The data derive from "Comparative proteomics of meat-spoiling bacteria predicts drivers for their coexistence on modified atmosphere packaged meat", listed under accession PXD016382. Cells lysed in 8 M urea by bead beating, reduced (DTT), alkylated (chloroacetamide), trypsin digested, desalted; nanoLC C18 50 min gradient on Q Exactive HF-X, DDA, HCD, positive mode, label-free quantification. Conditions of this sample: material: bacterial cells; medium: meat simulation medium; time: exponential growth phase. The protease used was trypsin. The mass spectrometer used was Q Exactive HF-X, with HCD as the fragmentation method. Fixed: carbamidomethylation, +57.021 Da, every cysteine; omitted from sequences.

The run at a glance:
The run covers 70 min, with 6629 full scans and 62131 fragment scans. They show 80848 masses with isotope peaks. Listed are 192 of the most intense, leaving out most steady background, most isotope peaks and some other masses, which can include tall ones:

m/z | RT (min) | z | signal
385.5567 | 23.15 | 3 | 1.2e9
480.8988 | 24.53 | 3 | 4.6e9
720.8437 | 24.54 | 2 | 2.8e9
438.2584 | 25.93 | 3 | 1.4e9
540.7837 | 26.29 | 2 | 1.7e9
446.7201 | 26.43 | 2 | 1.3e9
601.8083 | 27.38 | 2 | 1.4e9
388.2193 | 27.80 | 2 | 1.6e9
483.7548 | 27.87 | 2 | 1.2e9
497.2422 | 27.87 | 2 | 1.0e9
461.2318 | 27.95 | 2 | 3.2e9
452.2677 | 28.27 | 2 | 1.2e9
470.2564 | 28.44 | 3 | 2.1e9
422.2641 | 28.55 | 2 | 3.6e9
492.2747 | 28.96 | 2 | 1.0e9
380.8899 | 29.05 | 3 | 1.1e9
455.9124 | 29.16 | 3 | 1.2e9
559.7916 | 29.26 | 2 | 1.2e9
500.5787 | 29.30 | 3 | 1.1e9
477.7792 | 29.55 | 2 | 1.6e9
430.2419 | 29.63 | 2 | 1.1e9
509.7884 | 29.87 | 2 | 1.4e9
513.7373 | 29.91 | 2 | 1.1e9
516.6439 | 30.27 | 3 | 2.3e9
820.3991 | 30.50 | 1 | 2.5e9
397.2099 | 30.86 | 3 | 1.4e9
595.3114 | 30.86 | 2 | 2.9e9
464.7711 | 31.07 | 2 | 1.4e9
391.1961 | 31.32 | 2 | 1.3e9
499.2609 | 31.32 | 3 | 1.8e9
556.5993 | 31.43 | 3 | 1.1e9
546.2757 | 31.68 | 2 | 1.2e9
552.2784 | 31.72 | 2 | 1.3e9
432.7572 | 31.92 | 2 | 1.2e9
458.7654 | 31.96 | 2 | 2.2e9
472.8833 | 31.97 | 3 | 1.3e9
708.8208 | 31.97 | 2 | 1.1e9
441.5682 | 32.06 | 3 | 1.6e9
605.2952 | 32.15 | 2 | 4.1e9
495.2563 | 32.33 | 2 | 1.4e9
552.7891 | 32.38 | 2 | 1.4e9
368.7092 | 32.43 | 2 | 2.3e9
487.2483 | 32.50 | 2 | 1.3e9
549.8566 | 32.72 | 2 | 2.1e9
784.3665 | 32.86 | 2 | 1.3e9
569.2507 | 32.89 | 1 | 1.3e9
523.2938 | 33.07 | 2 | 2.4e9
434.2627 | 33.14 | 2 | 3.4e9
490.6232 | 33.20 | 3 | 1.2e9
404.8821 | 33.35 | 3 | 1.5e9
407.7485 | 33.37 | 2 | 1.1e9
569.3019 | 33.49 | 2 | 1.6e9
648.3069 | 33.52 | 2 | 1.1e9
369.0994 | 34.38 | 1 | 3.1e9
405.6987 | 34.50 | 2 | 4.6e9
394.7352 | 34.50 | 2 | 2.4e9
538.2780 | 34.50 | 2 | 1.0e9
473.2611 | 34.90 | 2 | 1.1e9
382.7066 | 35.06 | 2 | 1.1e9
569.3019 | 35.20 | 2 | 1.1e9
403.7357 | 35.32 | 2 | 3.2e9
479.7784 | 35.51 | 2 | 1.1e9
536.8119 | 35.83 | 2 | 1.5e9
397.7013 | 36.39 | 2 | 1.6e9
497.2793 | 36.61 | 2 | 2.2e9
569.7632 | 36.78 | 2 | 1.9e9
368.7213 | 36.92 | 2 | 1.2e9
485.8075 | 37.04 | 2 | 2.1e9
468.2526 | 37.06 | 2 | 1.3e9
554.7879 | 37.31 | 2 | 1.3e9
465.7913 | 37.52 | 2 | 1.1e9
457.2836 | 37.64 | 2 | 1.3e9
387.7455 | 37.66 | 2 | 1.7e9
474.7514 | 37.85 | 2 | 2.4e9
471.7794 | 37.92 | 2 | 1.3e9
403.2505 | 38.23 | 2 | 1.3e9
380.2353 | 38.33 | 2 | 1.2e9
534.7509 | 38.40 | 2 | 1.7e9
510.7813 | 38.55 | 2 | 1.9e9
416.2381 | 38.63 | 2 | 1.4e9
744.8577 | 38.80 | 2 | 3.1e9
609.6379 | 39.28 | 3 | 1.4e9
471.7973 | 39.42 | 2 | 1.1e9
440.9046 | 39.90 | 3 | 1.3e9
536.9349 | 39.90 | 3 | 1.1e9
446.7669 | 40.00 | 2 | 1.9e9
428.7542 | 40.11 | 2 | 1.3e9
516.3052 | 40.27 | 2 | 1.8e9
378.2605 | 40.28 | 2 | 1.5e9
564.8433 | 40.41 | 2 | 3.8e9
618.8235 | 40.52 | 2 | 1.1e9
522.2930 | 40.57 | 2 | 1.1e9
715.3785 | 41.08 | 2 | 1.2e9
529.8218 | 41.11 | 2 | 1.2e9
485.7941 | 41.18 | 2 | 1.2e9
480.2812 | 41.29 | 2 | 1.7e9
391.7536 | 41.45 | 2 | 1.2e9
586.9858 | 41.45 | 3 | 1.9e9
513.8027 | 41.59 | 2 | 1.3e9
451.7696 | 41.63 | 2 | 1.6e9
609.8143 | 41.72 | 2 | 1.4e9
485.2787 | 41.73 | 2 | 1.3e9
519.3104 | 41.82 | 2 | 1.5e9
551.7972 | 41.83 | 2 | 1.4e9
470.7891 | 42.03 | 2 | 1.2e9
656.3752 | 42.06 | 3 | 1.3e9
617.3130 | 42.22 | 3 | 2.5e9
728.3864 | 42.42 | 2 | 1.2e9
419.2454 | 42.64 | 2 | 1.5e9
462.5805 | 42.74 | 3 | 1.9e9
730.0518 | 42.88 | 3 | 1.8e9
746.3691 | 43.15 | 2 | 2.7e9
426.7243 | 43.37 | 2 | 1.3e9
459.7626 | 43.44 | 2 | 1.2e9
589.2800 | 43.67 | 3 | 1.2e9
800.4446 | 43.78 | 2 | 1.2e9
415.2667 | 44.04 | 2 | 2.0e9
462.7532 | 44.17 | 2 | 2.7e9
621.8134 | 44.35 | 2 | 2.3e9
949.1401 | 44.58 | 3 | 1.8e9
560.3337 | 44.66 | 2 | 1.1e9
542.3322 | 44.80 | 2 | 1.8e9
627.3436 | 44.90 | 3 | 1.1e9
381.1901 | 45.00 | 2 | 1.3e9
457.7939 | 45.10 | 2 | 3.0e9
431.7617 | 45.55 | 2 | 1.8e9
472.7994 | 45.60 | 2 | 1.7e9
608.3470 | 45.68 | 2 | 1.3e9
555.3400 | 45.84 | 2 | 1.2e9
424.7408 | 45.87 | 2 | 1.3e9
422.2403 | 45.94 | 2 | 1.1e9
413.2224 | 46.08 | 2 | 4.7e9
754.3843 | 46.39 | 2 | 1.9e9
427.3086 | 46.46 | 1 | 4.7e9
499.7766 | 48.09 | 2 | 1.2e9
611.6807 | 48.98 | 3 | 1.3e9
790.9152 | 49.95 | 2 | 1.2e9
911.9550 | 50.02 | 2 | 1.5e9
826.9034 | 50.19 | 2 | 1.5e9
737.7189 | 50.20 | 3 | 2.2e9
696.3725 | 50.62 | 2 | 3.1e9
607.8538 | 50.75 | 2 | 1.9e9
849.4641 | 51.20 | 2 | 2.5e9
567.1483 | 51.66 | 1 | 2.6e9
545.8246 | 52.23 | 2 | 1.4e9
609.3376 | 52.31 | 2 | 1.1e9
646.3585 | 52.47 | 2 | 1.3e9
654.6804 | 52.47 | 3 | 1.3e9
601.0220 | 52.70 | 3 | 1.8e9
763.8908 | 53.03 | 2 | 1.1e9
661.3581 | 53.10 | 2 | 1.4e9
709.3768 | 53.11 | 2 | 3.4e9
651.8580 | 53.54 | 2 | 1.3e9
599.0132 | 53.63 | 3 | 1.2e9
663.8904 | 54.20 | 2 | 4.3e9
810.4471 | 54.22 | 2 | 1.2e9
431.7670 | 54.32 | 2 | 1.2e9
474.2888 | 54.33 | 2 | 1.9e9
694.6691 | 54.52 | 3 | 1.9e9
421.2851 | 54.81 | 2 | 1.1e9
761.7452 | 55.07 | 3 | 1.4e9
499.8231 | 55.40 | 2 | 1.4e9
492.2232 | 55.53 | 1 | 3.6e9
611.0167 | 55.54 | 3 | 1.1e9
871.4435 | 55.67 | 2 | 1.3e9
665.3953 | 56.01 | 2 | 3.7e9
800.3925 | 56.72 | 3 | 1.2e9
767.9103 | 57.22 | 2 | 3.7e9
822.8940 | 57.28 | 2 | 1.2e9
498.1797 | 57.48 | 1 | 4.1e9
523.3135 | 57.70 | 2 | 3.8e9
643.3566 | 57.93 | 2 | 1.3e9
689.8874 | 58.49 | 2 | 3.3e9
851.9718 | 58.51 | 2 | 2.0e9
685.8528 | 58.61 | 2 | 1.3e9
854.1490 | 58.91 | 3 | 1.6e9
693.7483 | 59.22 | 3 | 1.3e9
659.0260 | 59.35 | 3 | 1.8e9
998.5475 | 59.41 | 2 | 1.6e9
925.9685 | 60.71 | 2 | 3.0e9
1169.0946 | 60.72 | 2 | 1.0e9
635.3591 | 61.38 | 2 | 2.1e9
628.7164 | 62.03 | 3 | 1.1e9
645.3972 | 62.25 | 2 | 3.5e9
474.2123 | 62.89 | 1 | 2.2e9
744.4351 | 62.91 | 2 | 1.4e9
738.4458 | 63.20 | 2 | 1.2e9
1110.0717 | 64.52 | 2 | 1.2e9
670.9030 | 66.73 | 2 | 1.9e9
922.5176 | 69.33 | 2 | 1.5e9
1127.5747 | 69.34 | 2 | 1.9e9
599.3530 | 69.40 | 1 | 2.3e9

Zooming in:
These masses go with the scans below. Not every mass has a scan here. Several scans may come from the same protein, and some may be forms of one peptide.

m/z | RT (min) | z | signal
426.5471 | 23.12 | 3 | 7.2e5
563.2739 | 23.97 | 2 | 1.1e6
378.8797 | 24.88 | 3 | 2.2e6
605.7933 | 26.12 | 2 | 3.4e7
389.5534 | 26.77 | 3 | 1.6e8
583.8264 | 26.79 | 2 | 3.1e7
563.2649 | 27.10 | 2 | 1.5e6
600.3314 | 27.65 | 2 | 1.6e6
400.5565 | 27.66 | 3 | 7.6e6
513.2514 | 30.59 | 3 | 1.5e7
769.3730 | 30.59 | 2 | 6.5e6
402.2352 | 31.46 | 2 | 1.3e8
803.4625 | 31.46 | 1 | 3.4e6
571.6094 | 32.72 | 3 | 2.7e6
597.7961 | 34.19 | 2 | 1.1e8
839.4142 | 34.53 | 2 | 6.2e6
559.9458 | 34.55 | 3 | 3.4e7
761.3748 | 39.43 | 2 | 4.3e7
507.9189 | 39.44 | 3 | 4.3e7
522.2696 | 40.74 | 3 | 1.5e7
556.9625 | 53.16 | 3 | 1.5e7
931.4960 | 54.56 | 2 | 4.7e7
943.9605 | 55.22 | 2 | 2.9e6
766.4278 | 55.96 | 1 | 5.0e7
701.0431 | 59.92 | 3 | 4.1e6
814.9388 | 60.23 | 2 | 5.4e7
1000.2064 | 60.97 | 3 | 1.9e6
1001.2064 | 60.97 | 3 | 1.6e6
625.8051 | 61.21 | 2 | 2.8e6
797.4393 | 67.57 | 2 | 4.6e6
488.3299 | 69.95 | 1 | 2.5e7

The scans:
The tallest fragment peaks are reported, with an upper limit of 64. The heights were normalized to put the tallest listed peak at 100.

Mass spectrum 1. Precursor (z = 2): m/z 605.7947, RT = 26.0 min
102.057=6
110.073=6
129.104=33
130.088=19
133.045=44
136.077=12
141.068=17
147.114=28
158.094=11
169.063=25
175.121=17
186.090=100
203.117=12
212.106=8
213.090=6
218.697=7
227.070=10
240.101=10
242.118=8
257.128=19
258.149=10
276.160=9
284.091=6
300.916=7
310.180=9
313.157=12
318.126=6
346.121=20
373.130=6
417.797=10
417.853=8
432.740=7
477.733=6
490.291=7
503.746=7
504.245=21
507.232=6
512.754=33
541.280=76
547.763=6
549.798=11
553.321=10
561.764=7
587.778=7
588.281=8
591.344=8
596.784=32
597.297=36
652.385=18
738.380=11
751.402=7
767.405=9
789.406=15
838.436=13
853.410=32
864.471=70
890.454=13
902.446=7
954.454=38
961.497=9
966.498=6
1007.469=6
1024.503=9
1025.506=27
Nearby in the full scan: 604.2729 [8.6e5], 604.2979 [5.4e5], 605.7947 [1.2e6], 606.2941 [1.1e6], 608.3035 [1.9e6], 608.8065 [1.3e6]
Peaks accounted for:
147.114  y1
276.160  y2
490.291  y4
591.344  y5
738.380  y6
853.410  y7
954.454  y8
477.733  y8 2+
1025.506  y9
186.090  b2
257.128  b3
129.104  y1-H2O
130.088  y1-NH3
258.149  y2-H2O
789.406  y7-CH4SO
890.454  y8-CH4SO
961.497  y9-CH4SO
504.245  y9-H2O 2+
561.764  y10-NH3 2+
169.063  b2-NH3
240.101  b3-NH3
158.094  a2
596.784  precursor-H2O 2+
102.057  imm E
Interpretation: ANATDM[Oxidation]TTIEK
Reliability: secure, 99%
Protein: GMP synthase [glutamine-hydrolyzing] (guaA, A0AAW9K3B7)

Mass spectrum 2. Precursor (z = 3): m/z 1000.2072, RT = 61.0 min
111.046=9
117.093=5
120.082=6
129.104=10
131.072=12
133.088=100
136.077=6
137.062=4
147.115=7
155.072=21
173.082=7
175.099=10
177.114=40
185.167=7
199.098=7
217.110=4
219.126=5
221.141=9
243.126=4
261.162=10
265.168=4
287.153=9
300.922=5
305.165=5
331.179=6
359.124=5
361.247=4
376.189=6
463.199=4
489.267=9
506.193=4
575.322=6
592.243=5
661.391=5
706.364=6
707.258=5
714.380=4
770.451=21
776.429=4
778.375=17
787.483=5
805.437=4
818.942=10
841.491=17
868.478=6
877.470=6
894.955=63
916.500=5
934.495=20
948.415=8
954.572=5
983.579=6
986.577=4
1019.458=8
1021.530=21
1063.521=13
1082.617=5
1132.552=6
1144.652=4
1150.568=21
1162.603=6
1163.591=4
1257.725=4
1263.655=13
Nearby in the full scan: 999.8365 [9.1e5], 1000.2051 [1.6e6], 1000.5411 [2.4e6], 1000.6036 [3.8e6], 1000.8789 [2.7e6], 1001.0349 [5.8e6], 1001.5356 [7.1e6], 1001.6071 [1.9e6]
Peaks accounted for:
147.115  y1
361.247  y3
661.391  y6
776.429  y7
877.470  y8
934.495  y9
1021.530  y10
1150.568  y11
1263.655  y12
787.483  b7
986.577  b9
1144.652  b11
1257.725  b12
818.942  b15 2+
868.478  b16 2+
129.104  y1-H2O
1132.552  y11-H2O
770.451  b7-NH3
841.491  b8-NH3
916.500  b17-NH3 2+
376.189  int IDF
120.082  imm F
136.077  imm Y
Interpretation: LKGIDFLAQGTLYTDVIESGTDTAQTIK
Reliability: secure, 99%
Protein: GMP synthase [glutamine-hydrolyzing] (guaA, A0AAW9K3B7)

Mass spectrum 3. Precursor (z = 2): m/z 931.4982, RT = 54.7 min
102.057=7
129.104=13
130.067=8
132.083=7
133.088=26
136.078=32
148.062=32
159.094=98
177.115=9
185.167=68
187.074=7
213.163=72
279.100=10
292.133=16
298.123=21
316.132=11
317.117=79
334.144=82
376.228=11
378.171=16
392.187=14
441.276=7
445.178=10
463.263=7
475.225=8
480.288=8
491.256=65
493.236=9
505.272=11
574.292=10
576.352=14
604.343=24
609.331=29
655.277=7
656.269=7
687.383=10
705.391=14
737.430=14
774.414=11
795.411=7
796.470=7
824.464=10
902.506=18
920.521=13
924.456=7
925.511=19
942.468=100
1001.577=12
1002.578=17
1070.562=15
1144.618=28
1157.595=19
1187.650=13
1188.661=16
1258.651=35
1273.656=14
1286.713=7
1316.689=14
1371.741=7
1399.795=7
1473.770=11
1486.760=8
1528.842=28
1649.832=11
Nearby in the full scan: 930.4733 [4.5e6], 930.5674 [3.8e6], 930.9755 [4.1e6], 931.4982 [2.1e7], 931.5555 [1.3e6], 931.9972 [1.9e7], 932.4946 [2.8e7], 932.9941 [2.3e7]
Peaks accounted for:
148.062  y1
334.144  y2
942.468  y8
1070.562  y9
1157.595  y10
1258.651  y11
1371.741  y12
1486.760  y13
1649.832  y14
213.163  b2
376.228  b3
491.256  b4
604.343  b5
705.391  b6
920.521  b8
1286.713  b12
1399.795  b13
1528.842  b14
316.132  y2-H2O
445.178  y3-H2O
924.456  y8-H2O
687.383  b6-H2O
774.414  b7-H2O
902.506  b8-H2O
185.167  a2
463.263  a4
279.100  int YD
378.171  int VYD
392.187  int YDI
480.288  int PPATI
493.236  int YDIT
609.331  int PPATIE
102.057  imm E
136.078  imm Y
159.094  imm W
Interpretation: IVYDITSKPPATIEWE
Reliability: secure, 99%
Protein: GMP synthase [glutamine-hydrolyzing] (guaA, A0AAW9K3B7)

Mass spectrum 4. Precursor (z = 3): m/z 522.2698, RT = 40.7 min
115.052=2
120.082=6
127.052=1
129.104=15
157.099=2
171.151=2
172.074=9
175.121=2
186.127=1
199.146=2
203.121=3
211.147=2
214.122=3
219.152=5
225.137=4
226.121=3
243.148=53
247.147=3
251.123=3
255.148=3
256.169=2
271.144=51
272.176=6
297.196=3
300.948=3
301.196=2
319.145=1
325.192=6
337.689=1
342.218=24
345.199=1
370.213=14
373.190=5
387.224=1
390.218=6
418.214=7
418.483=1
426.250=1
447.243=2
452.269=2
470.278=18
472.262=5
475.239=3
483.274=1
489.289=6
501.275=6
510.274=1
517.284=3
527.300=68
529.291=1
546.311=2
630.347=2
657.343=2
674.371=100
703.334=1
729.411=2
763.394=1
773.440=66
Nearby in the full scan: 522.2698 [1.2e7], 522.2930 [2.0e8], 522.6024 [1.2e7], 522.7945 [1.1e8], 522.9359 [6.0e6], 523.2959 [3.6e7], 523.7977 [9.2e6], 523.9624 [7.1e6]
Peaks accounted for:
501.275  y4
703.334  y6
763.394  b7
475.239  b9 2+
373.190  b7-H2O 2+
251.123  a2
120.082  imm F
Interpretation: FMDKLAGVSDPEQK
Reliability: probable, 90%
Protein: GMP synthase [glutamine-hydrolyzing] (guaA, A0AAW9K3B7)

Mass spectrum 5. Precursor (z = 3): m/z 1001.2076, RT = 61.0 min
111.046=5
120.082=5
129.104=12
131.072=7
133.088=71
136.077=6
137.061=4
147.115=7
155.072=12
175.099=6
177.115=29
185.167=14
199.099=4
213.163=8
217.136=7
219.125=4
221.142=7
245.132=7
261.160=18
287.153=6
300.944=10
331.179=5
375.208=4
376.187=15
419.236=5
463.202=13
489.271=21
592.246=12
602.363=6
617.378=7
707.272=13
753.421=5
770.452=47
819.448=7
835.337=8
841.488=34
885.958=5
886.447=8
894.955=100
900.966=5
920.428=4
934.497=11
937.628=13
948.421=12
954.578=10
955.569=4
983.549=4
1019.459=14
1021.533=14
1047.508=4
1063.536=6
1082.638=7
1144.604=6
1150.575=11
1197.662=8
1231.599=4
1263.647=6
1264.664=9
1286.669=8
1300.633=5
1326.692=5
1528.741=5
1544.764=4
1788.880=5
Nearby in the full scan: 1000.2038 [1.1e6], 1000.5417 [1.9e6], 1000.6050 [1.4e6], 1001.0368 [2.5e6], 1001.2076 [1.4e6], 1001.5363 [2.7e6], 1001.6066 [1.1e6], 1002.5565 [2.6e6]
Peaks accounted for:
147.115  y1
934.497  y9
1021.533  y10
1150.575  y11
129.104  y1-H2O
770.452  b7-NH3
841.488  b8-NH3
120.082  imm F
136.077  imm Y
Interpretation: LKGIDFLAQGTLYTDVIESGTDTAQTIK via the M+3 peak
Reliability: uncertain, 50%
Not ruled out: LKGIDFLAQ[Deamidated]GTLYTDVIESGTDTAQTIK via the M+2 peak, outside chance, 5%
Protein: GMP synthase [glutamine-hydrolyzing] (guaA, A0AAW9K3B7), if the peptide is right

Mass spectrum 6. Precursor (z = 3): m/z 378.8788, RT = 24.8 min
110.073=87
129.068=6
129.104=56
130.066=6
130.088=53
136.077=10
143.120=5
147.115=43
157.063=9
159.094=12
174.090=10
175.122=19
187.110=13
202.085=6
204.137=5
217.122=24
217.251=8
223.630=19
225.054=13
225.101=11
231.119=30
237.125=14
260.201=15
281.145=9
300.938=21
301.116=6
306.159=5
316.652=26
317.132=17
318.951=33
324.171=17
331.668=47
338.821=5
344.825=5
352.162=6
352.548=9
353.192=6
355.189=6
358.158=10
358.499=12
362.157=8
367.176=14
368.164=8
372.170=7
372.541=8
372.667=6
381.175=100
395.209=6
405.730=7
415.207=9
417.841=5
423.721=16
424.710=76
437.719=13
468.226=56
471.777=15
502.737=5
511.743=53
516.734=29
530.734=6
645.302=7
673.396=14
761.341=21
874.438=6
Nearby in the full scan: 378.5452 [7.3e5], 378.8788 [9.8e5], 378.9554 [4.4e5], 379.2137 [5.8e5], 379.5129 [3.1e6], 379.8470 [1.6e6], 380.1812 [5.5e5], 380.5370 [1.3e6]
Peaks accounted for:
147.115  y1
260.201  y2
673.396  y6
405.730  y7 2+
225.101  b2
324.171  b3
231.119  b4 2+
316.652  b6 2+
761.341  b7
381.175  b7 2+
437.719  b8 2+
129.104  y1-H2O
130.088  y1-NH3
306.159  b3-H2O
372.170  b7-H2O 2+
372.541  precursor-H2O 3+
301.116  int GNE
110.073  imm H
Interpretation: HSVHGNEILK via the M+1 peak
Reliability: secure, 99%
Protein: GMP synthase [glutamine-hydrolyzing] (guaA, A0AAW9K3B7)

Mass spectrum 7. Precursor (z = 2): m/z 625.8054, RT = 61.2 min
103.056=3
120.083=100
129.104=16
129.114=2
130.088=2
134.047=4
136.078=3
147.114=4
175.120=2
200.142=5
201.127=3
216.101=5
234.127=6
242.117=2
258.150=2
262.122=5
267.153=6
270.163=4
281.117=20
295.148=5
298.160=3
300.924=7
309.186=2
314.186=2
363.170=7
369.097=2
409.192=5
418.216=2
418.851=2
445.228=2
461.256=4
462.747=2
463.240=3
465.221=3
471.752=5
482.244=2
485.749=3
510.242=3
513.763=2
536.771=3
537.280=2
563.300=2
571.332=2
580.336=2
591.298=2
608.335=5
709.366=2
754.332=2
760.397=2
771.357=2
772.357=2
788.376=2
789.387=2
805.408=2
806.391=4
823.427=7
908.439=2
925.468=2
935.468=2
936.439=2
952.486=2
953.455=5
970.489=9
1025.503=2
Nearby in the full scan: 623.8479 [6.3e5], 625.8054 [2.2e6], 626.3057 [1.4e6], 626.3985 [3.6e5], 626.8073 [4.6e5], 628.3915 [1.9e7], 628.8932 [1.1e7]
Peaks accounted for:
134.047  y1
281.117  y2
200.142  b2
314.186  b3
461.256  b4
823.427  b7
970.489  b8
485.749  b8 2+
591.298  b5-NH3
805.408  b7-H2O
806.391  b7-NH3
952.486  b8-H2O
953.455  b8-NH3
216.101  int TN
234.127  int NF-CO
262.122  int NF
267.153  int FF-CO
295.148  int FF
363.170  int FTN
409.192  int NFF
510.242  int NFFT
120.083  imm F
Interpretation: AKNFFTNFFD
Reliability: secure, 99%
Protein: Cell division protein FtsA (ftsA, A0AAW9K7F0)

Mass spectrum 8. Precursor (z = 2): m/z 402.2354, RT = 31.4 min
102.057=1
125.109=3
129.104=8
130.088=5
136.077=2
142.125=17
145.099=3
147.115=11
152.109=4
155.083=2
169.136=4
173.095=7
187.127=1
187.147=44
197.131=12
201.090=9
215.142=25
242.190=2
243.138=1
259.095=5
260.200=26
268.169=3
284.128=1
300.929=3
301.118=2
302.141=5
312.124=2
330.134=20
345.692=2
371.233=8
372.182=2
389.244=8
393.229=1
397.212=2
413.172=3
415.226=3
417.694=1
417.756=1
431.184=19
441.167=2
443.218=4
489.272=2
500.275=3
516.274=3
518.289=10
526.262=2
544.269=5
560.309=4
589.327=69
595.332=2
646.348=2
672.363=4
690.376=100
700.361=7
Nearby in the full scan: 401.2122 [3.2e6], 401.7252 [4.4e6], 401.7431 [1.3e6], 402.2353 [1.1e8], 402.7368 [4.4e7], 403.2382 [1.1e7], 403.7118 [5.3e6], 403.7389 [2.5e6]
Peaks accounted for:
147.115  y1
260.200  y2
389.244  y3
518.289  y4
589.327  y5
690.376  y6
345.692  y6 2+
215.142  b2
415.226  b4
544.269  b5
129.104  y1-H2O
130.088  y1-NH3
242.190  y2-H2O
371.233  y3-H2O
500.275  y4-H2O
672.363  y6-H2O
197.131  b2-H2O
268.169  b3-H2O
397.212  b4-H2O
526.262  b5-H2O
187.147  a2
516.274  a5
393.229  precursor-H2O 2+
145.099  int TA-CO
155.083  int TA-H2O
173.095  int TA
201.090  int AE
243.138  int EI
259.095  int EE
284.128  int TAE-H2O
302.141  int TAE
312.124  int AEE-H2O
330.134  int AEE
372.182  int EEI
431.184  int TAEE
443.218  int AEEI
102.057  imm E
Interpretation: ITAEEIK
Reliability: secure, 99%
Protein: GMP synthase [glutamine-hydrolyzing] (guaA, A0AAW9K3B7)

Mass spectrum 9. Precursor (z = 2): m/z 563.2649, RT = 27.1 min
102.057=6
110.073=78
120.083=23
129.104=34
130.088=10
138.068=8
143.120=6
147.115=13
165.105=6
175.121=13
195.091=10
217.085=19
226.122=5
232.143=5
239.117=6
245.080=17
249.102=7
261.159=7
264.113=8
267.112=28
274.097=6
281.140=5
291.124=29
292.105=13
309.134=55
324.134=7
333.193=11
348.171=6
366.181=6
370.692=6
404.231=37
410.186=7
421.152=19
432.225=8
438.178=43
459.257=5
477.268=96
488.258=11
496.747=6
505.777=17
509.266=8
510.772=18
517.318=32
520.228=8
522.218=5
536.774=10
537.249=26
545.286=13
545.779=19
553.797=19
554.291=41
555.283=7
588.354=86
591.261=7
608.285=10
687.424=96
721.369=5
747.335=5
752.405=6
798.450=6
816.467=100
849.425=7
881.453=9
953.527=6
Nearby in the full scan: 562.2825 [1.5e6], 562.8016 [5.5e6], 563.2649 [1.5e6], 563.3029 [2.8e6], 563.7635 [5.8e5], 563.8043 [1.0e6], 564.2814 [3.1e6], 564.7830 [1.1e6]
Peaks accounted for:
147.115  y1
261.159  y2
752.405  y6
881.453  y7
245.080  b2
129.104  y1-H2O
130.088  y1-NH3
432.225  y7-H2O 2+
496.747  y8-H2O 2+
217.085  a2
102.057  imm E
120.083  imm F
Interpretation: N[Deamidated]EEDKFTNK
Reliability: favoured, 70%
Protein: Cell division protein FtsA (ftsA, A0AAW9K7F0), if the peptide is right

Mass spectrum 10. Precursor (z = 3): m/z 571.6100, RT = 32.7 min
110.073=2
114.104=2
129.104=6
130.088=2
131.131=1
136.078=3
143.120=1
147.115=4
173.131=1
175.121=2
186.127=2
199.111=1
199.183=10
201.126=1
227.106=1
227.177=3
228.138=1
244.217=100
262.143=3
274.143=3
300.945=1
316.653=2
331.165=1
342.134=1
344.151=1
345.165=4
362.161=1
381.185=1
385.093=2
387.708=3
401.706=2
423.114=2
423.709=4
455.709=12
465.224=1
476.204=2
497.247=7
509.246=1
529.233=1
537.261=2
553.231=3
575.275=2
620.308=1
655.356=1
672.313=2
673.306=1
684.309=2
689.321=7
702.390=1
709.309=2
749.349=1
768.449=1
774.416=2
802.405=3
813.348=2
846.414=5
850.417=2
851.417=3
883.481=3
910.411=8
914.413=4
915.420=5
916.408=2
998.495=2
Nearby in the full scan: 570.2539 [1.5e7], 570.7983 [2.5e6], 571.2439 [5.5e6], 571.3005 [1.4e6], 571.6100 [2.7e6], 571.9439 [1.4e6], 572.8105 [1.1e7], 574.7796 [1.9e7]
Peaks accounted for:
147.115  y1
684.309  y5
813.348  y6
910.411  y7
455.709  y7 2+
362.161  b3
476.204  b4
575.275  b5
316.653  b6 2+
689.321  b7
345.165  b7 2+
802.405  b8
401.706  b8 2+
129.104  y1-H2O
130.088  y1-NH3
620.308  y5-CH4SO
846.414  y7-CH4SO
423.709  y7-CH4SO 2+
344.151  b3-H2O
228.138  int GGL
342.134  int PED
110.073  imm H
Interpretation: SHHNVGGLPEDM[Oxidation]QFK via the M+1 peak
Reliability: secure, 99%
Protein: GMP synthase [glutamine-hydrolyzing] (guaA, A0AAW9K3B7)

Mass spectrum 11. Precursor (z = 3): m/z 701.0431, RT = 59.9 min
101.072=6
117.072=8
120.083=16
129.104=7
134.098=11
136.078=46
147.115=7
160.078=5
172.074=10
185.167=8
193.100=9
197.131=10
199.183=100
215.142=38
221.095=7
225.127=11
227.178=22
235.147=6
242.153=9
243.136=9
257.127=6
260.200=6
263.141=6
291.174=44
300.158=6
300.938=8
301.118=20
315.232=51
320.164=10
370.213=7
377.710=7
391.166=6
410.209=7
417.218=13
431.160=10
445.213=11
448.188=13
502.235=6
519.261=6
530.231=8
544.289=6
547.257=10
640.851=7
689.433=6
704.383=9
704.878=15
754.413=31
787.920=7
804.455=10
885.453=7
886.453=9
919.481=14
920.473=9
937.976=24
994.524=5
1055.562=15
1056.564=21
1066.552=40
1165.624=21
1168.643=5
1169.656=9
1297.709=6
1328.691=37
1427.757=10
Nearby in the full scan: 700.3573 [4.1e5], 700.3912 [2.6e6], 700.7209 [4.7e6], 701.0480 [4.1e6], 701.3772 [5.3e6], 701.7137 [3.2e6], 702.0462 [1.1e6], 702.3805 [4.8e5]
Peaks accounted for:
147.115  y1
260.200  y2
689.433  y6
804.455  y7
919.481  y8
1066.552  y9
1165.624  y10
1328.691  y11
1427.757  y12
787.920  y13 2+
937.976  y16 2+
994.524  y17 2+
227.178  b2
129.104  y1-H2O
199.183  a2
301.118  int GNE
391.166  int NEF
448.188  int GNEF
120.083  imm F
136.078  imm Y
Interpretation: IIGNEFVYVFDDEATKLK
Reliability: secure, 99%
Protein: GMP synthase [glutamine-hydrolyzing] (guaA, A0AAW9K3B7)

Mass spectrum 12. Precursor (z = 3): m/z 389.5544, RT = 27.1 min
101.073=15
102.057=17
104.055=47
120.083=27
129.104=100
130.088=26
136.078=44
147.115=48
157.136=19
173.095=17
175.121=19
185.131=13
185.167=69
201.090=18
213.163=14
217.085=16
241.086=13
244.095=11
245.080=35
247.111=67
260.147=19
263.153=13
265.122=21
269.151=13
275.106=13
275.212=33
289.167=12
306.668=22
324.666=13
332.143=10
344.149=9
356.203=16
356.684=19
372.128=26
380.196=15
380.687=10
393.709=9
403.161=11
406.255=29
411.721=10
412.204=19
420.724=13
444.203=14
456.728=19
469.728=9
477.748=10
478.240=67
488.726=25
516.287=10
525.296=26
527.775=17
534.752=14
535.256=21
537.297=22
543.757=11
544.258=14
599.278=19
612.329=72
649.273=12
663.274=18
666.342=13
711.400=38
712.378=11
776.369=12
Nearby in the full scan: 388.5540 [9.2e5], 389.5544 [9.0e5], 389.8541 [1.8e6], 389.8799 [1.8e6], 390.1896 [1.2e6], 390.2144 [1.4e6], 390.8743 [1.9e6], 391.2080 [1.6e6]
Peaks accounted for:
175.121  y1
289.167  y2
525.296  y4
263.153  y4 2+
612.329  y5
306.668  y5 2+
711.400  y6
356.203  y6 2+
420.724  y7 2+
477.748  y8 2+
213.163  b2
411.721  y7-H2O 2+
185.167  a2
102.057  imm E
Interpretation: IVNEVSHVNR
Reliability: secure, 99%
Protein: GMP synthase [glutamine-hydrolyzing] (guaA, A0AAW9K3B7)

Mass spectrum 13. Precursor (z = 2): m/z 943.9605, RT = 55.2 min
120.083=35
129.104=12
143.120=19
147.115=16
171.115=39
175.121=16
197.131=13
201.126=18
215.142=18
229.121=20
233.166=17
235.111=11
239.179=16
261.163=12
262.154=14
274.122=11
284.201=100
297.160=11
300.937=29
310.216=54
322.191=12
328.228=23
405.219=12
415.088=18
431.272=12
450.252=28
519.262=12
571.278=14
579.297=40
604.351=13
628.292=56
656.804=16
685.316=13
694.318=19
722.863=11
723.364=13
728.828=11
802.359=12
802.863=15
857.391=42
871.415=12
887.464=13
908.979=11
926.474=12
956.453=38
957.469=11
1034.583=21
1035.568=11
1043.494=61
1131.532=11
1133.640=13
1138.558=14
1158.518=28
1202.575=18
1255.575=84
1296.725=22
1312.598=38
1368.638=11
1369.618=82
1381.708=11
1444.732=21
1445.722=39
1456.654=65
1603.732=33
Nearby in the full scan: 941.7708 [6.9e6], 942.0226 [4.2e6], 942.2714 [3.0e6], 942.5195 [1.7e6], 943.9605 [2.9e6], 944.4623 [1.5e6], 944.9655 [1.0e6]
Peaks accounted for:
175.121  y1
322.191  y2
450.252  y4
579.297  y5
694.318  y6
857.391  y7
956.453  y8
1043.494  y9
1158.518  y10
1255.575  y11
628.292  y11 2+
1312.598  y12
656.804  y12 2+
1369.618  y13
685.316  y13 2+
1456.654  y14
728.828  y14 2+
1603.732  y15
802.359  y15 2+
171.115  b2
284.201  b3
431.272  b4
143.120  a2
233.166  int IF-CO
235.111  int FS
261.163  int IF
405.219  int IFSG
120.083  imm F
802.863  y15 2+ M+1
Interpretation: GIIFSGGPN[Deamidated]SVYDEGAFR
Reliability: secure, 99%
Protein: GMP synthase [glutamine-hydrolyzing] (guaA, A0AAW9K3B7)

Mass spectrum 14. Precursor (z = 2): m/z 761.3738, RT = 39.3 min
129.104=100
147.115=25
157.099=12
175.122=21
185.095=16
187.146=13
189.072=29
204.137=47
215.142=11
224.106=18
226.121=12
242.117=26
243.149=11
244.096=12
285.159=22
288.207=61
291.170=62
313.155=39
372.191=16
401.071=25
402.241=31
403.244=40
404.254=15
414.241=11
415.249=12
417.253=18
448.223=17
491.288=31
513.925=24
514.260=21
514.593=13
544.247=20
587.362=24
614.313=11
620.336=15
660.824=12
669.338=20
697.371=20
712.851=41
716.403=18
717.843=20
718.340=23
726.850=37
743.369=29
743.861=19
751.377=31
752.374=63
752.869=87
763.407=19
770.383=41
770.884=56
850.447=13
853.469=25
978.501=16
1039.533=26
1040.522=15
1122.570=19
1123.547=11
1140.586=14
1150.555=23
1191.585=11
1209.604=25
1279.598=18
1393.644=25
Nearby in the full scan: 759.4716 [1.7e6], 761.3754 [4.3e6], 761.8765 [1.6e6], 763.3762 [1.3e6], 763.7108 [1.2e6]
Peaks accounted for:
147.115  y1
204.137  y2
291.170  y3
404.254  y4
491.288  y5
620.336  y6
751.377  y7
850.447  y8
978.501  y9
1150.555  y11
1279.598  y12
1393.644  y13
243.149  b2
372.191  b3
544.247  b5
129.104  y1-H2O
226.121  b2-NH3
752.374  precursor-H2O 2+
752.869  precursor-NH3 2+
Interpretation: KNEGDQVMESLSGK
Reliability: secure, 99%
Protein: GMP synthase [glutamine-hydrolyzing] (guaA, A0AAW9K3B7)

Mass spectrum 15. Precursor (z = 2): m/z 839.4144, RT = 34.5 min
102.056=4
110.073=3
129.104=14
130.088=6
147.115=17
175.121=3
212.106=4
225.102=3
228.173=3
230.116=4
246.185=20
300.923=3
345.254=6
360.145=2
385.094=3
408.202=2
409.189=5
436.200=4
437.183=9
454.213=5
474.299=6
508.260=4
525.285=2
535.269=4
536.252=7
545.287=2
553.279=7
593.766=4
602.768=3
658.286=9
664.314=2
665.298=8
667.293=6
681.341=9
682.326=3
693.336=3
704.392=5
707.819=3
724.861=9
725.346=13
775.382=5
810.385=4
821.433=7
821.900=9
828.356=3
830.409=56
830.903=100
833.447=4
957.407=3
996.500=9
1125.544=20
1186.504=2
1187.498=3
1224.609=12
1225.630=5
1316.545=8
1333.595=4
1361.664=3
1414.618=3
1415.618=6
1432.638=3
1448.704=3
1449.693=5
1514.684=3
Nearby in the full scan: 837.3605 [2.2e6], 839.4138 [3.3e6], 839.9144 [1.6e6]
Peaks accounted for:
147.115  y1
246.185  y2
345.254  y3
474.299  y4
704.392  y6
996.500  y8
1125.544  y9
1224.609  y10
1361.664  y11
681.341  y11 2+
1448.704  y12
724.861  y12 2+
775.382  y13 2+
230.116  b2
454.213  b4
553.279  b5
682.326  b6
602.768  b10 2+
667.293  b11 2+
1432.638  b12
129.104  y1-H2O
130.088  y1-NH3
228.173  y2-H2O
212.106  b2-H2O
436.200  b4-H2O
437.183  b4-NH3
535.269  b5-H2O
536.252  b5-NH3
664.314  b6-H2O
665.298  b6-NH3
828.356  b7-NH3
957.407  b8-NH3
1186.504  b10-H2O
1187.498  b10-NH3
593.766  b10-H2O 2+
1316.545  b11-NH3
658.286  b11-H2O 2+
1414.618  b12-H2O
1415.618  b12-NH3
707.819  b12-H2O 2+
1514.684  b13-NH3
525.285  a5
830.409  precursor-H2O 2+
830.903  precursor-NH3 2+
225.102  int SH
360.145  int ETE
102.056  imm E
110.073  imm H
Interpretation: QTSHVEYETEEVVK
Reliability: secure, 99%
Protein: Cell division protein FtsA (ftsA, A0AAW9K7F0)

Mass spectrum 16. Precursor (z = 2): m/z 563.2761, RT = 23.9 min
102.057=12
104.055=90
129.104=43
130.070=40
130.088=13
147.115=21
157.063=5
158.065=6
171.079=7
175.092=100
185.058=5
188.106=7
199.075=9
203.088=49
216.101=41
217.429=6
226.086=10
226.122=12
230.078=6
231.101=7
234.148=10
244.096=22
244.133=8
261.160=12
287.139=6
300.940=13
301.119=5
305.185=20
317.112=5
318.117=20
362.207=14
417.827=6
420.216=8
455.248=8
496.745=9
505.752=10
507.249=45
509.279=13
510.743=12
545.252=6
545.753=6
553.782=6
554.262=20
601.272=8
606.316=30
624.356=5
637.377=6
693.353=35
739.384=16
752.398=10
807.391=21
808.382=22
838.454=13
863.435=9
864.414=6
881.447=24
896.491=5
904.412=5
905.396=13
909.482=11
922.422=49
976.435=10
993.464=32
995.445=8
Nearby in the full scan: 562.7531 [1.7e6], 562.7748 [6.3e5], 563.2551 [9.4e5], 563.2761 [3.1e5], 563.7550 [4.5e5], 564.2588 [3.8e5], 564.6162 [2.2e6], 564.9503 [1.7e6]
Peaks accounted for:
147.115  y1
261.160  y2
362.207  y3
509.279  y4
637.377  y5
752.398  y6
881.447  y7
505.752  y8 2+
244.096  b2
129.104  y1-H2O
130.088  y1-NH3
244.133  y2-NH3
863.435  y7-H2O
864.414  y7-NH3
993.464  y8-NH3
496.745  y8-H2O 2+
226.086  b2-H2O
216.101  a2
554.262  precursor-NH3 2+
102.057  imm E
Interpretation: NEEDKFTNK via the M+1 peak
Reliability: secure, 99%
Protein: Cell division protein FtsA (ftsA, A0AAW9K7F0)

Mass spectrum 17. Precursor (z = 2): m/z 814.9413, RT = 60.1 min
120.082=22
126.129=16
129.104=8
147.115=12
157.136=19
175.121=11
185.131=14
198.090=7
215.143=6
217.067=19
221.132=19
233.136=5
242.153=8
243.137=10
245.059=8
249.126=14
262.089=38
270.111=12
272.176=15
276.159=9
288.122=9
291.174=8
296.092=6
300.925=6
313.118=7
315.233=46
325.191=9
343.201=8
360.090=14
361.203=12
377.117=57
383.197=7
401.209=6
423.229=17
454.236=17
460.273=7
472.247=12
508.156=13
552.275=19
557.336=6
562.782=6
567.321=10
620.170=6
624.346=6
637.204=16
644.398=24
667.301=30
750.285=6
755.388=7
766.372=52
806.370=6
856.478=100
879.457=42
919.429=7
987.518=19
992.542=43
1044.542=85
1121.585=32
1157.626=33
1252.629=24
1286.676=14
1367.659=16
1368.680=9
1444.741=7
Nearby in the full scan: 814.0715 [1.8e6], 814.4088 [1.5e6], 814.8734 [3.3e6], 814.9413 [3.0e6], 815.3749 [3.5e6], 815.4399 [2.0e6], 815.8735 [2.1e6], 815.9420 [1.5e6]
Peaks accounted for:
175.121  y1
361.203  y2
460.273  y3
644.398  y5
856.478  y7
987.518  y8
1044.542  y9
1157.626  y10
1286.676  y11
1444.741  y13
185.131  b2
242.153  b3
343.201  b4
472.247  b5
325.191  b4-H2O
454.236  b5-H2O
567.321  b6-H2O
624.346  b7-H2O
755.388  b8-H2O
157.136  a2
270.111  int GTE-H2O
288.122  int GTE
401.209  int LGTE
Interpretation: ALGTELGMPDALVWR
Reliability: secure, 99%
Protein: GMP synthase [glutamine-hydrolyzing] (guaA, A0AAW9K3B7)
Further peaks fit a co-eluting peptide: M[Oxidation]NDMELIVDEFEK/2 at m/z 814.87, with y1 147.115, b2 262.089, y2 276.159, b3 377.117, y3 423.229, b4 508.156, y4 552.275, b5 637.204, y5 667.301, b6 750.285, y6 766.372, y7 879.457, y8 992.542, y9 1121.585, y10 1252.629, y11 1367.659

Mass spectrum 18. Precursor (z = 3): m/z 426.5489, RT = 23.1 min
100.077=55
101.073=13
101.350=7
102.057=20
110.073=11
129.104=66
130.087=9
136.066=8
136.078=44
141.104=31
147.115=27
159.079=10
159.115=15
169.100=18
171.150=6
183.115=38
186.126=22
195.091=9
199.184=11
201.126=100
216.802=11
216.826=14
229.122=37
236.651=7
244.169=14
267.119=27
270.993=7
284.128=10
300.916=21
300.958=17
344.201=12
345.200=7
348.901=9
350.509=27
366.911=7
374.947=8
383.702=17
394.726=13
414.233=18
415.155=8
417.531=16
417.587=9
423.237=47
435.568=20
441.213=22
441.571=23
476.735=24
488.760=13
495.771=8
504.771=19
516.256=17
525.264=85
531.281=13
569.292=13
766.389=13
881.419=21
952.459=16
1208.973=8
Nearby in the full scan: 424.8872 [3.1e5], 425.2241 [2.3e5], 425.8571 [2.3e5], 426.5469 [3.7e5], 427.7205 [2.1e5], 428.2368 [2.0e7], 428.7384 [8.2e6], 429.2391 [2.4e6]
Peaks accounted for:
147.115  y1
766.389  y6
383.702  y6 2+
881.419  y7
441.213  y7 2+
952.459  y8
476.735  y8 2+
525.264  y9 2+
350.509  y9 3+
229.122  b2
129.104  y1-H2O
130.087  y1-NH3
186.126  y2-H2O
516.256  y9-H2O 2+
201.126  a2
284.128  int PAN[Deamidated]
102.057  imm E
136.078  imm Y
Interpretation: VEPAN[Deamidated]NREYGK
Reliability: secure, 98%
Protein: GMP synthase [glutamine-hydrolyzing] (guaA, A0AAW9K3B7)

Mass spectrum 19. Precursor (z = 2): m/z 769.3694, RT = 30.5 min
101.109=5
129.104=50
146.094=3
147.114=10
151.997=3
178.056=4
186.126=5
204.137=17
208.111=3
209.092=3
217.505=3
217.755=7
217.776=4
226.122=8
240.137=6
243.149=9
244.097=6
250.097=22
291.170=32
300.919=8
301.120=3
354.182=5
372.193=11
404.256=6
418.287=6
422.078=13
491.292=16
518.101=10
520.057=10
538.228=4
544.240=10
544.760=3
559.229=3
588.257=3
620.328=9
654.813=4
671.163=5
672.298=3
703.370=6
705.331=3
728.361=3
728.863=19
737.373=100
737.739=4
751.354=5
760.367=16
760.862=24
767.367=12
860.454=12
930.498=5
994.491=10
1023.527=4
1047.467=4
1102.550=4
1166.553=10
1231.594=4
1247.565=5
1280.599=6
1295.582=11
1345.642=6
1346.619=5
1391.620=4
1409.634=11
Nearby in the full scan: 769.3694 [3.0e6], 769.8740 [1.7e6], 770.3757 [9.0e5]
Compared with scan 14, this peptide measures about 15.99 Da heavier. Shared peaks include that scan's b3, b5, y1, y2, y3, y4, y5 and y6. Shifted by that mass: that scan's y7 to 767.367, y9 to 994.491, y11 to 1166.553, y12 to 1295.582, y13 to 1409.634.
Peaks accounted for:
147.114  y1
204.137  y2
291.170  y3
404.256  y4
491.292  y5
620.328  y6
767.367  y7
994.491  y9
1166.553  y11
1295.582  y12
1409.634  y13
705.331  y13 2+
243.149  b2
372.193  b3
544.240  b5
672.298  b6
1047.467  b9
1247.565  b11
1391.620  b13
129.104  y1-H2O
186.126  y2-H2O
703.370  y7-CH4SO
930.498  y9-CH4SO
1102.550  y11-CH4SO
1231.594  y12-CH4SO
1345.642  y13-CH4SO
226.122  b2-NH3
354.182  b3-H2O
559.229  b10-NH3 2+
101.109  a1
737.373  precursor-CH4SO 2+
760.367  precursor-H2O 2+
760.862  precursor-NH3 2+
Interpretation: KNEGDQVM[Oxidation]ESLSGK
Reliability: secure, 99%
Protein: GMP synthase [glutamine-hydrolyzing] (guaA, A0AAW9K3B7)

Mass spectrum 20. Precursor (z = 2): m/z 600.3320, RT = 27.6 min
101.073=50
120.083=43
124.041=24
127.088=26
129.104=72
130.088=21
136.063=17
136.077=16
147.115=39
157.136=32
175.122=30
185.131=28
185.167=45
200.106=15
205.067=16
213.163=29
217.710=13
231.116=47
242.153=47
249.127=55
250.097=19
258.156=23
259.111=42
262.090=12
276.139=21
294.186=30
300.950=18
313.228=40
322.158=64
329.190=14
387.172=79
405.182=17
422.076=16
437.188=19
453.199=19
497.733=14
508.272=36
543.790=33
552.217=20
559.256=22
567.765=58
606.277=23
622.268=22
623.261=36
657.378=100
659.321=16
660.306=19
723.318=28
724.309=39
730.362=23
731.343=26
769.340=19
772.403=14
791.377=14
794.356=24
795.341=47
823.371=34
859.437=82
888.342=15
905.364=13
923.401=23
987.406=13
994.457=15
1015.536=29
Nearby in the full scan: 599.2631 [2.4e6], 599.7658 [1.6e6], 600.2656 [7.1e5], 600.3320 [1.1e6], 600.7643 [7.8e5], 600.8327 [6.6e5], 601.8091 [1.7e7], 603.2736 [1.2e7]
Peaks accounted for:
175.122  y1
657.378  y5
329.190  y5 2+
772.403  y6
859.437  y7
1015.536  y9
508.272  y9 2+
543.790  y10 2+
185.131  b2
242.153  b3
157.136  a2
101.073  imm Q
Interpretation: LAGVSDPEQKR
Reliability: secure, 99%
Protein: GMP synthase [glutamine-hydrolyzing] (guaA, A0AAW9K3B7)
Further peaks fit a co-eluting peptide: EFQATADNM[Oxidation]R/2 at m/z 599.77, with y2 322.158, b3 405.182, y5 622.268, y6 723.318, y7 794.356

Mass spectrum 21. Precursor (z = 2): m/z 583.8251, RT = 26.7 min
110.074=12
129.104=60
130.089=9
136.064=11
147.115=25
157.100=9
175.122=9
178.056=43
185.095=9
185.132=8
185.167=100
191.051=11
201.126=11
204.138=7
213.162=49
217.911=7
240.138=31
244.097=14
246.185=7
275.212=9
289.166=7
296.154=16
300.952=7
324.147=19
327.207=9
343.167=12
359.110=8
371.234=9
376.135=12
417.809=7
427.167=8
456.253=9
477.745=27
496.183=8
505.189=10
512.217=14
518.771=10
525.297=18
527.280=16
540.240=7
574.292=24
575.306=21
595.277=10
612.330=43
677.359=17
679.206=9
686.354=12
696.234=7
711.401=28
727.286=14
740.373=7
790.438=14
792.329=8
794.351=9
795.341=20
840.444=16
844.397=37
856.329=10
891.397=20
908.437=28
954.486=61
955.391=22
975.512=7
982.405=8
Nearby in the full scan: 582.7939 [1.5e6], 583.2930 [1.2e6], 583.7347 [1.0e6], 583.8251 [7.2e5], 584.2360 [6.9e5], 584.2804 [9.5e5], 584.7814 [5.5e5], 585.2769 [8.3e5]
The same neutral mass as scan 12, at another charge and at about the same time. Recurring here: that scan's b2, y1, y2, y4, y5, y6 and y8 2+.
Peaks accounted for:
175.122  y1
289.166  y2
525.297  y4
612.330  y5
711.401  y6
840.444  y7
954.486  y8
477.745  y8 2+
527.280  y9 2+
213.162  b2
327.207  b3
456.253  b4
518.771  y9-NH3 2+
975.512  b9-NH3
185.167  a2
575.306  precursor-NH3 2+
343.167  int VNE
110.074  imm H
Interpretation: IVNEVSHVNR
Reliability: secure, 99%
Protein: GMP synthase [glutamine-hydrolyzing] (guaA, A0AAW9K3B7)

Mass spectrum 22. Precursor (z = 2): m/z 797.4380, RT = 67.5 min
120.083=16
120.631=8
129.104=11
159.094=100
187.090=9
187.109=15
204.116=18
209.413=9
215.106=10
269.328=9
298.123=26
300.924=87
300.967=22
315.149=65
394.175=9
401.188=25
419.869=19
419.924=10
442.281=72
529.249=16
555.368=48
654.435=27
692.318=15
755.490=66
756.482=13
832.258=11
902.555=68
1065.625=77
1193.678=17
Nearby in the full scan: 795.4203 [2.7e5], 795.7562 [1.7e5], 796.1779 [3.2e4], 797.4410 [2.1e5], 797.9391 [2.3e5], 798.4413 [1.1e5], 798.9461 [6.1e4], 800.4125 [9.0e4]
Peaks accounted for:
442.281  y4
555.368  y5
654.435  y6
755.490  y7
902.555  y8
1065.625  y9
1193.678  y10
215.106  b2
401.188  b3
529.249  b4
692.318  b5
187.109  a2
315.149  int WQ
120.083  imm F
159.094  imm W
Interpretation: DVWQYFTVLPGIR
Reliability: secure, 99%
Protein: GMP synthase [glutamine-hydrolyzing] (guaA, A0AAW9K3B7)

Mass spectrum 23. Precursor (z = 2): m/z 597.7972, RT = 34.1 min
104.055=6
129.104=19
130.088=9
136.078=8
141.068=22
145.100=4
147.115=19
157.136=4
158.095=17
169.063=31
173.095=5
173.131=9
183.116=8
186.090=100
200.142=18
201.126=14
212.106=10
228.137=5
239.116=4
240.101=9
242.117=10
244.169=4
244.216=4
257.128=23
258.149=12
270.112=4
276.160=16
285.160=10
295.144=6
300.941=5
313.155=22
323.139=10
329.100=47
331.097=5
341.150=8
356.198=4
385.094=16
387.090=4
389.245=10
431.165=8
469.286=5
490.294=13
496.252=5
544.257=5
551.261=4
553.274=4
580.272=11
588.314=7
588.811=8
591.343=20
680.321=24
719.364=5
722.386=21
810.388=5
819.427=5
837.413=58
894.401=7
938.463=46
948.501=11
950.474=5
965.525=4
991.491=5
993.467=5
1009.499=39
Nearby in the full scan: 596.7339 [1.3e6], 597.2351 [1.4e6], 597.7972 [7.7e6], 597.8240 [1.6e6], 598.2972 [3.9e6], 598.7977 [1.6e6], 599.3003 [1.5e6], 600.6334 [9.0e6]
Against scan 1, the neutral mass is about 16.00 Da lighter. Shared peaks include that scan's b2, b3, y1, y2, y4 and y5. Moved by the same mass: that scan's y6 to 722.386, y7 to 837.413, y8 to 938.463, y9 to 1009.499.
Peaks accounted for:
147.115  y1
276.160  y2
389.245  y3
490.294  y4
591.343  y5
722.386  y6
837.413  y7
938.463  y8
1009.499  y9
186.090  b2
257.128  b3
129.104  y1-H2O
130.088  y1-NH3
258.149  y2-H2O
991.491  y9-H2O
496.252  y9-H2O 2+
553.274  y10-H2O 2+
169.063  b2-NH3
239.116  b3-H2O
240.101  b3-NH3
341.150  b4-NH3
158.095  a2
145.100  int AT-CO
173.095  int AT
104.055  imm M
Interpretation: ANATDMTTIEK
Reliability: secure, 99%
Protein: GMP synthase [glutamine-hydrolyzing] (guaA, A0AAW9K3B7)

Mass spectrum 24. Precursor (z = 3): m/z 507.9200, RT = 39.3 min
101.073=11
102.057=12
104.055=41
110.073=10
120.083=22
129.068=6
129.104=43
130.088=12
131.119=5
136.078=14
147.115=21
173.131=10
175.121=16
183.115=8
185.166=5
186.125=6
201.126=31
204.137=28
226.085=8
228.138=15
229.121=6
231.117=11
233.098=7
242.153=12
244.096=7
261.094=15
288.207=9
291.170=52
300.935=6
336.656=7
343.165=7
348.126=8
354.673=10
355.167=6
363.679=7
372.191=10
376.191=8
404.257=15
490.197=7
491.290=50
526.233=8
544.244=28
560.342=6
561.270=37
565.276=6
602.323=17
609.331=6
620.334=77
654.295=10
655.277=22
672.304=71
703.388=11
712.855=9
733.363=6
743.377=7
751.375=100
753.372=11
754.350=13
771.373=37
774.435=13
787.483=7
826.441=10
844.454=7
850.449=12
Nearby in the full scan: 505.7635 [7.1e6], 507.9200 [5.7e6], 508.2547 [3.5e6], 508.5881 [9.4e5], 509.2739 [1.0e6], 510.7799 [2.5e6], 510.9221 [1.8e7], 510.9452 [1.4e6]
Same neutral mass as scan 14, at another charge and at about the same time. The peaks in common include that scan's y1, y2, y3, y4, y5, y6, y7 and y8.
Peaks accounted for:
147.115  y1
204.137  y2
291.170  y3
404.257  y4
491.290  y5
620.334  y6
751.375  y7
376.191  y7 2+
850.449  y8
372.191  b3
544.244  b5
672.304  b6
336.656  b6 2+
771.373  b7
129.104  y1-H2O
130.088  y1-NH3
186.125  y2-H2O
602.323  y6-H2O
733.363  y7-H2O
355.167  b3-NH3
526.233  b5-H2O
654.295  b6-H2O
655.277  b6-NH3
754.350  b7-NH3
743.377  a7
173.131  int SL-CO
183.115  int SL-H2O
201.126  int SL
226.085  int NE-H2O
228.138  int QV
231.117  int VM
233.098  int ME-CO
244.096  int NE
261.094  int ME
343.165  int DQV
348.126  int MES
101.073  imm Q
102.057  imm E
104.055  imm M
Interpretation: KNEGDQVMESLSGK
Reliability: secure, 99%
Protein: GMP synthase [glutamine-hydrolyzing] (guaA, A0AAW9K3B7)

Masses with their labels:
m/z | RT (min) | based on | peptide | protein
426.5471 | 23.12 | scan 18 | VEPAN[Deamidated]NREYGK | guaA
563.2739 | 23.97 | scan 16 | NEEDKFTNK via the M+1 peak | ftsA
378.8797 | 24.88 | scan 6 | HSVHGNEILK via the M+1 peak | guaA
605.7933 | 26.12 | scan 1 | ANATDM[Oxidation]TTIEK | guaA
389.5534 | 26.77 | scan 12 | IVNEVSHVNR | guaA
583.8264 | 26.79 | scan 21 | IVNEVSHVNR | guaA
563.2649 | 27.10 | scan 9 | N[Deamidated]EEDKFTNK (uncertain) | ftsA, if the peptide is right
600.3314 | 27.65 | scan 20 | LAGVSDPEQKR | guaA
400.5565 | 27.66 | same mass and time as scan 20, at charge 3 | LAGVSDPEQKR | guaA
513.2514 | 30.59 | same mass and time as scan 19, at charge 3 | KNEGDQVM[Oxidation]ESLSGK | guaA
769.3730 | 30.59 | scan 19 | KNEGDQVM[Oxidation]ESLSGK | guaA
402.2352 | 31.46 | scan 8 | ITAEEIK | guaA
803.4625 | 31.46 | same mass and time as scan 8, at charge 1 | ITAEEIK | guaA
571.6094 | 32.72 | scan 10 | SHHNVGGLPEDM[Oxidation]QFK via the M+1 peak | guaA
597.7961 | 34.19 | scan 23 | ANATDMTTIEK | guaA
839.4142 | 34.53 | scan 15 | QTSHVEYETEEVVK | ftsA
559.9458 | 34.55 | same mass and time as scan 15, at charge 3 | QTSHVEYETEEVVK | ftsA
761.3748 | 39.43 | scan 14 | KNEGDQVMESLSGK | guaA
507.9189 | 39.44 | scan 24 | KNEGDQVMESLSGK | guaA
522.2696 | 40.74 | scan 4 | FMDKLAGVSDPEQK | guaA
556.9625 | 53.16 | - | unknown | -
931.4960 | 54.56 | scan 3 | IVYDITSKPPATIEWE | guaA
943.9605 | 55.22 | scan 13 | GIIFSGGPN[Deamidated]SVYDEGAFR | guaA
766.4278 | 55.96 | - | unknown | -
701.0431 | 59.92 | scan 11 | IIGNEFVYVFDDEATKLK | guaA
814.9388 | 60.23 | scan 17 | ALGTELGMPDALVWR | guaA
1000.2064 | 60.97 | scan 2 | LKGIDFLAQGTLYTDVIESGTDTAQTIK | guaA
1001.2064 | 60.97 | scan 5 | LKGIDFLAQGTLYTDVIESGTDTAQTIK via the M+3 peak (uncertain) | guaA, if the peptide is right
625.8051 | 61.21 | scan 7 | AKNFFTNFFD | ftsA
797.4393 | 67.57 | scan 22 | DVWQYFTVLPGIR | guaA
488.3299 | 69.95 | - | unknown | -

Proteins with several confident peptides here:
- Scans 1, 2, 3, 4, 6, 8, 10, 11, 12, 13, 14, 17, 18, 19, 20, 21, 22, 23 and 24: 15 peptides of GMP synthase [glutamine-hydrolyzing] (guaA, A0AAW9K3B7). These scans cover residues 2-12, 44-50, 56-73, 103-113, 182-191, 263-276, 290-304, 306-364, 379-393, 436-448 and 493-518 of its 518 residues. Scan 5 may belong here too.
- Scans 7, 15 and 16: 3 peptides of Cell division protein FtsA (ftsA, A0AAW9K7F0). These scans cover residues 398-411 and 420-438 of its 438 residues. Scan 9 may belong here too.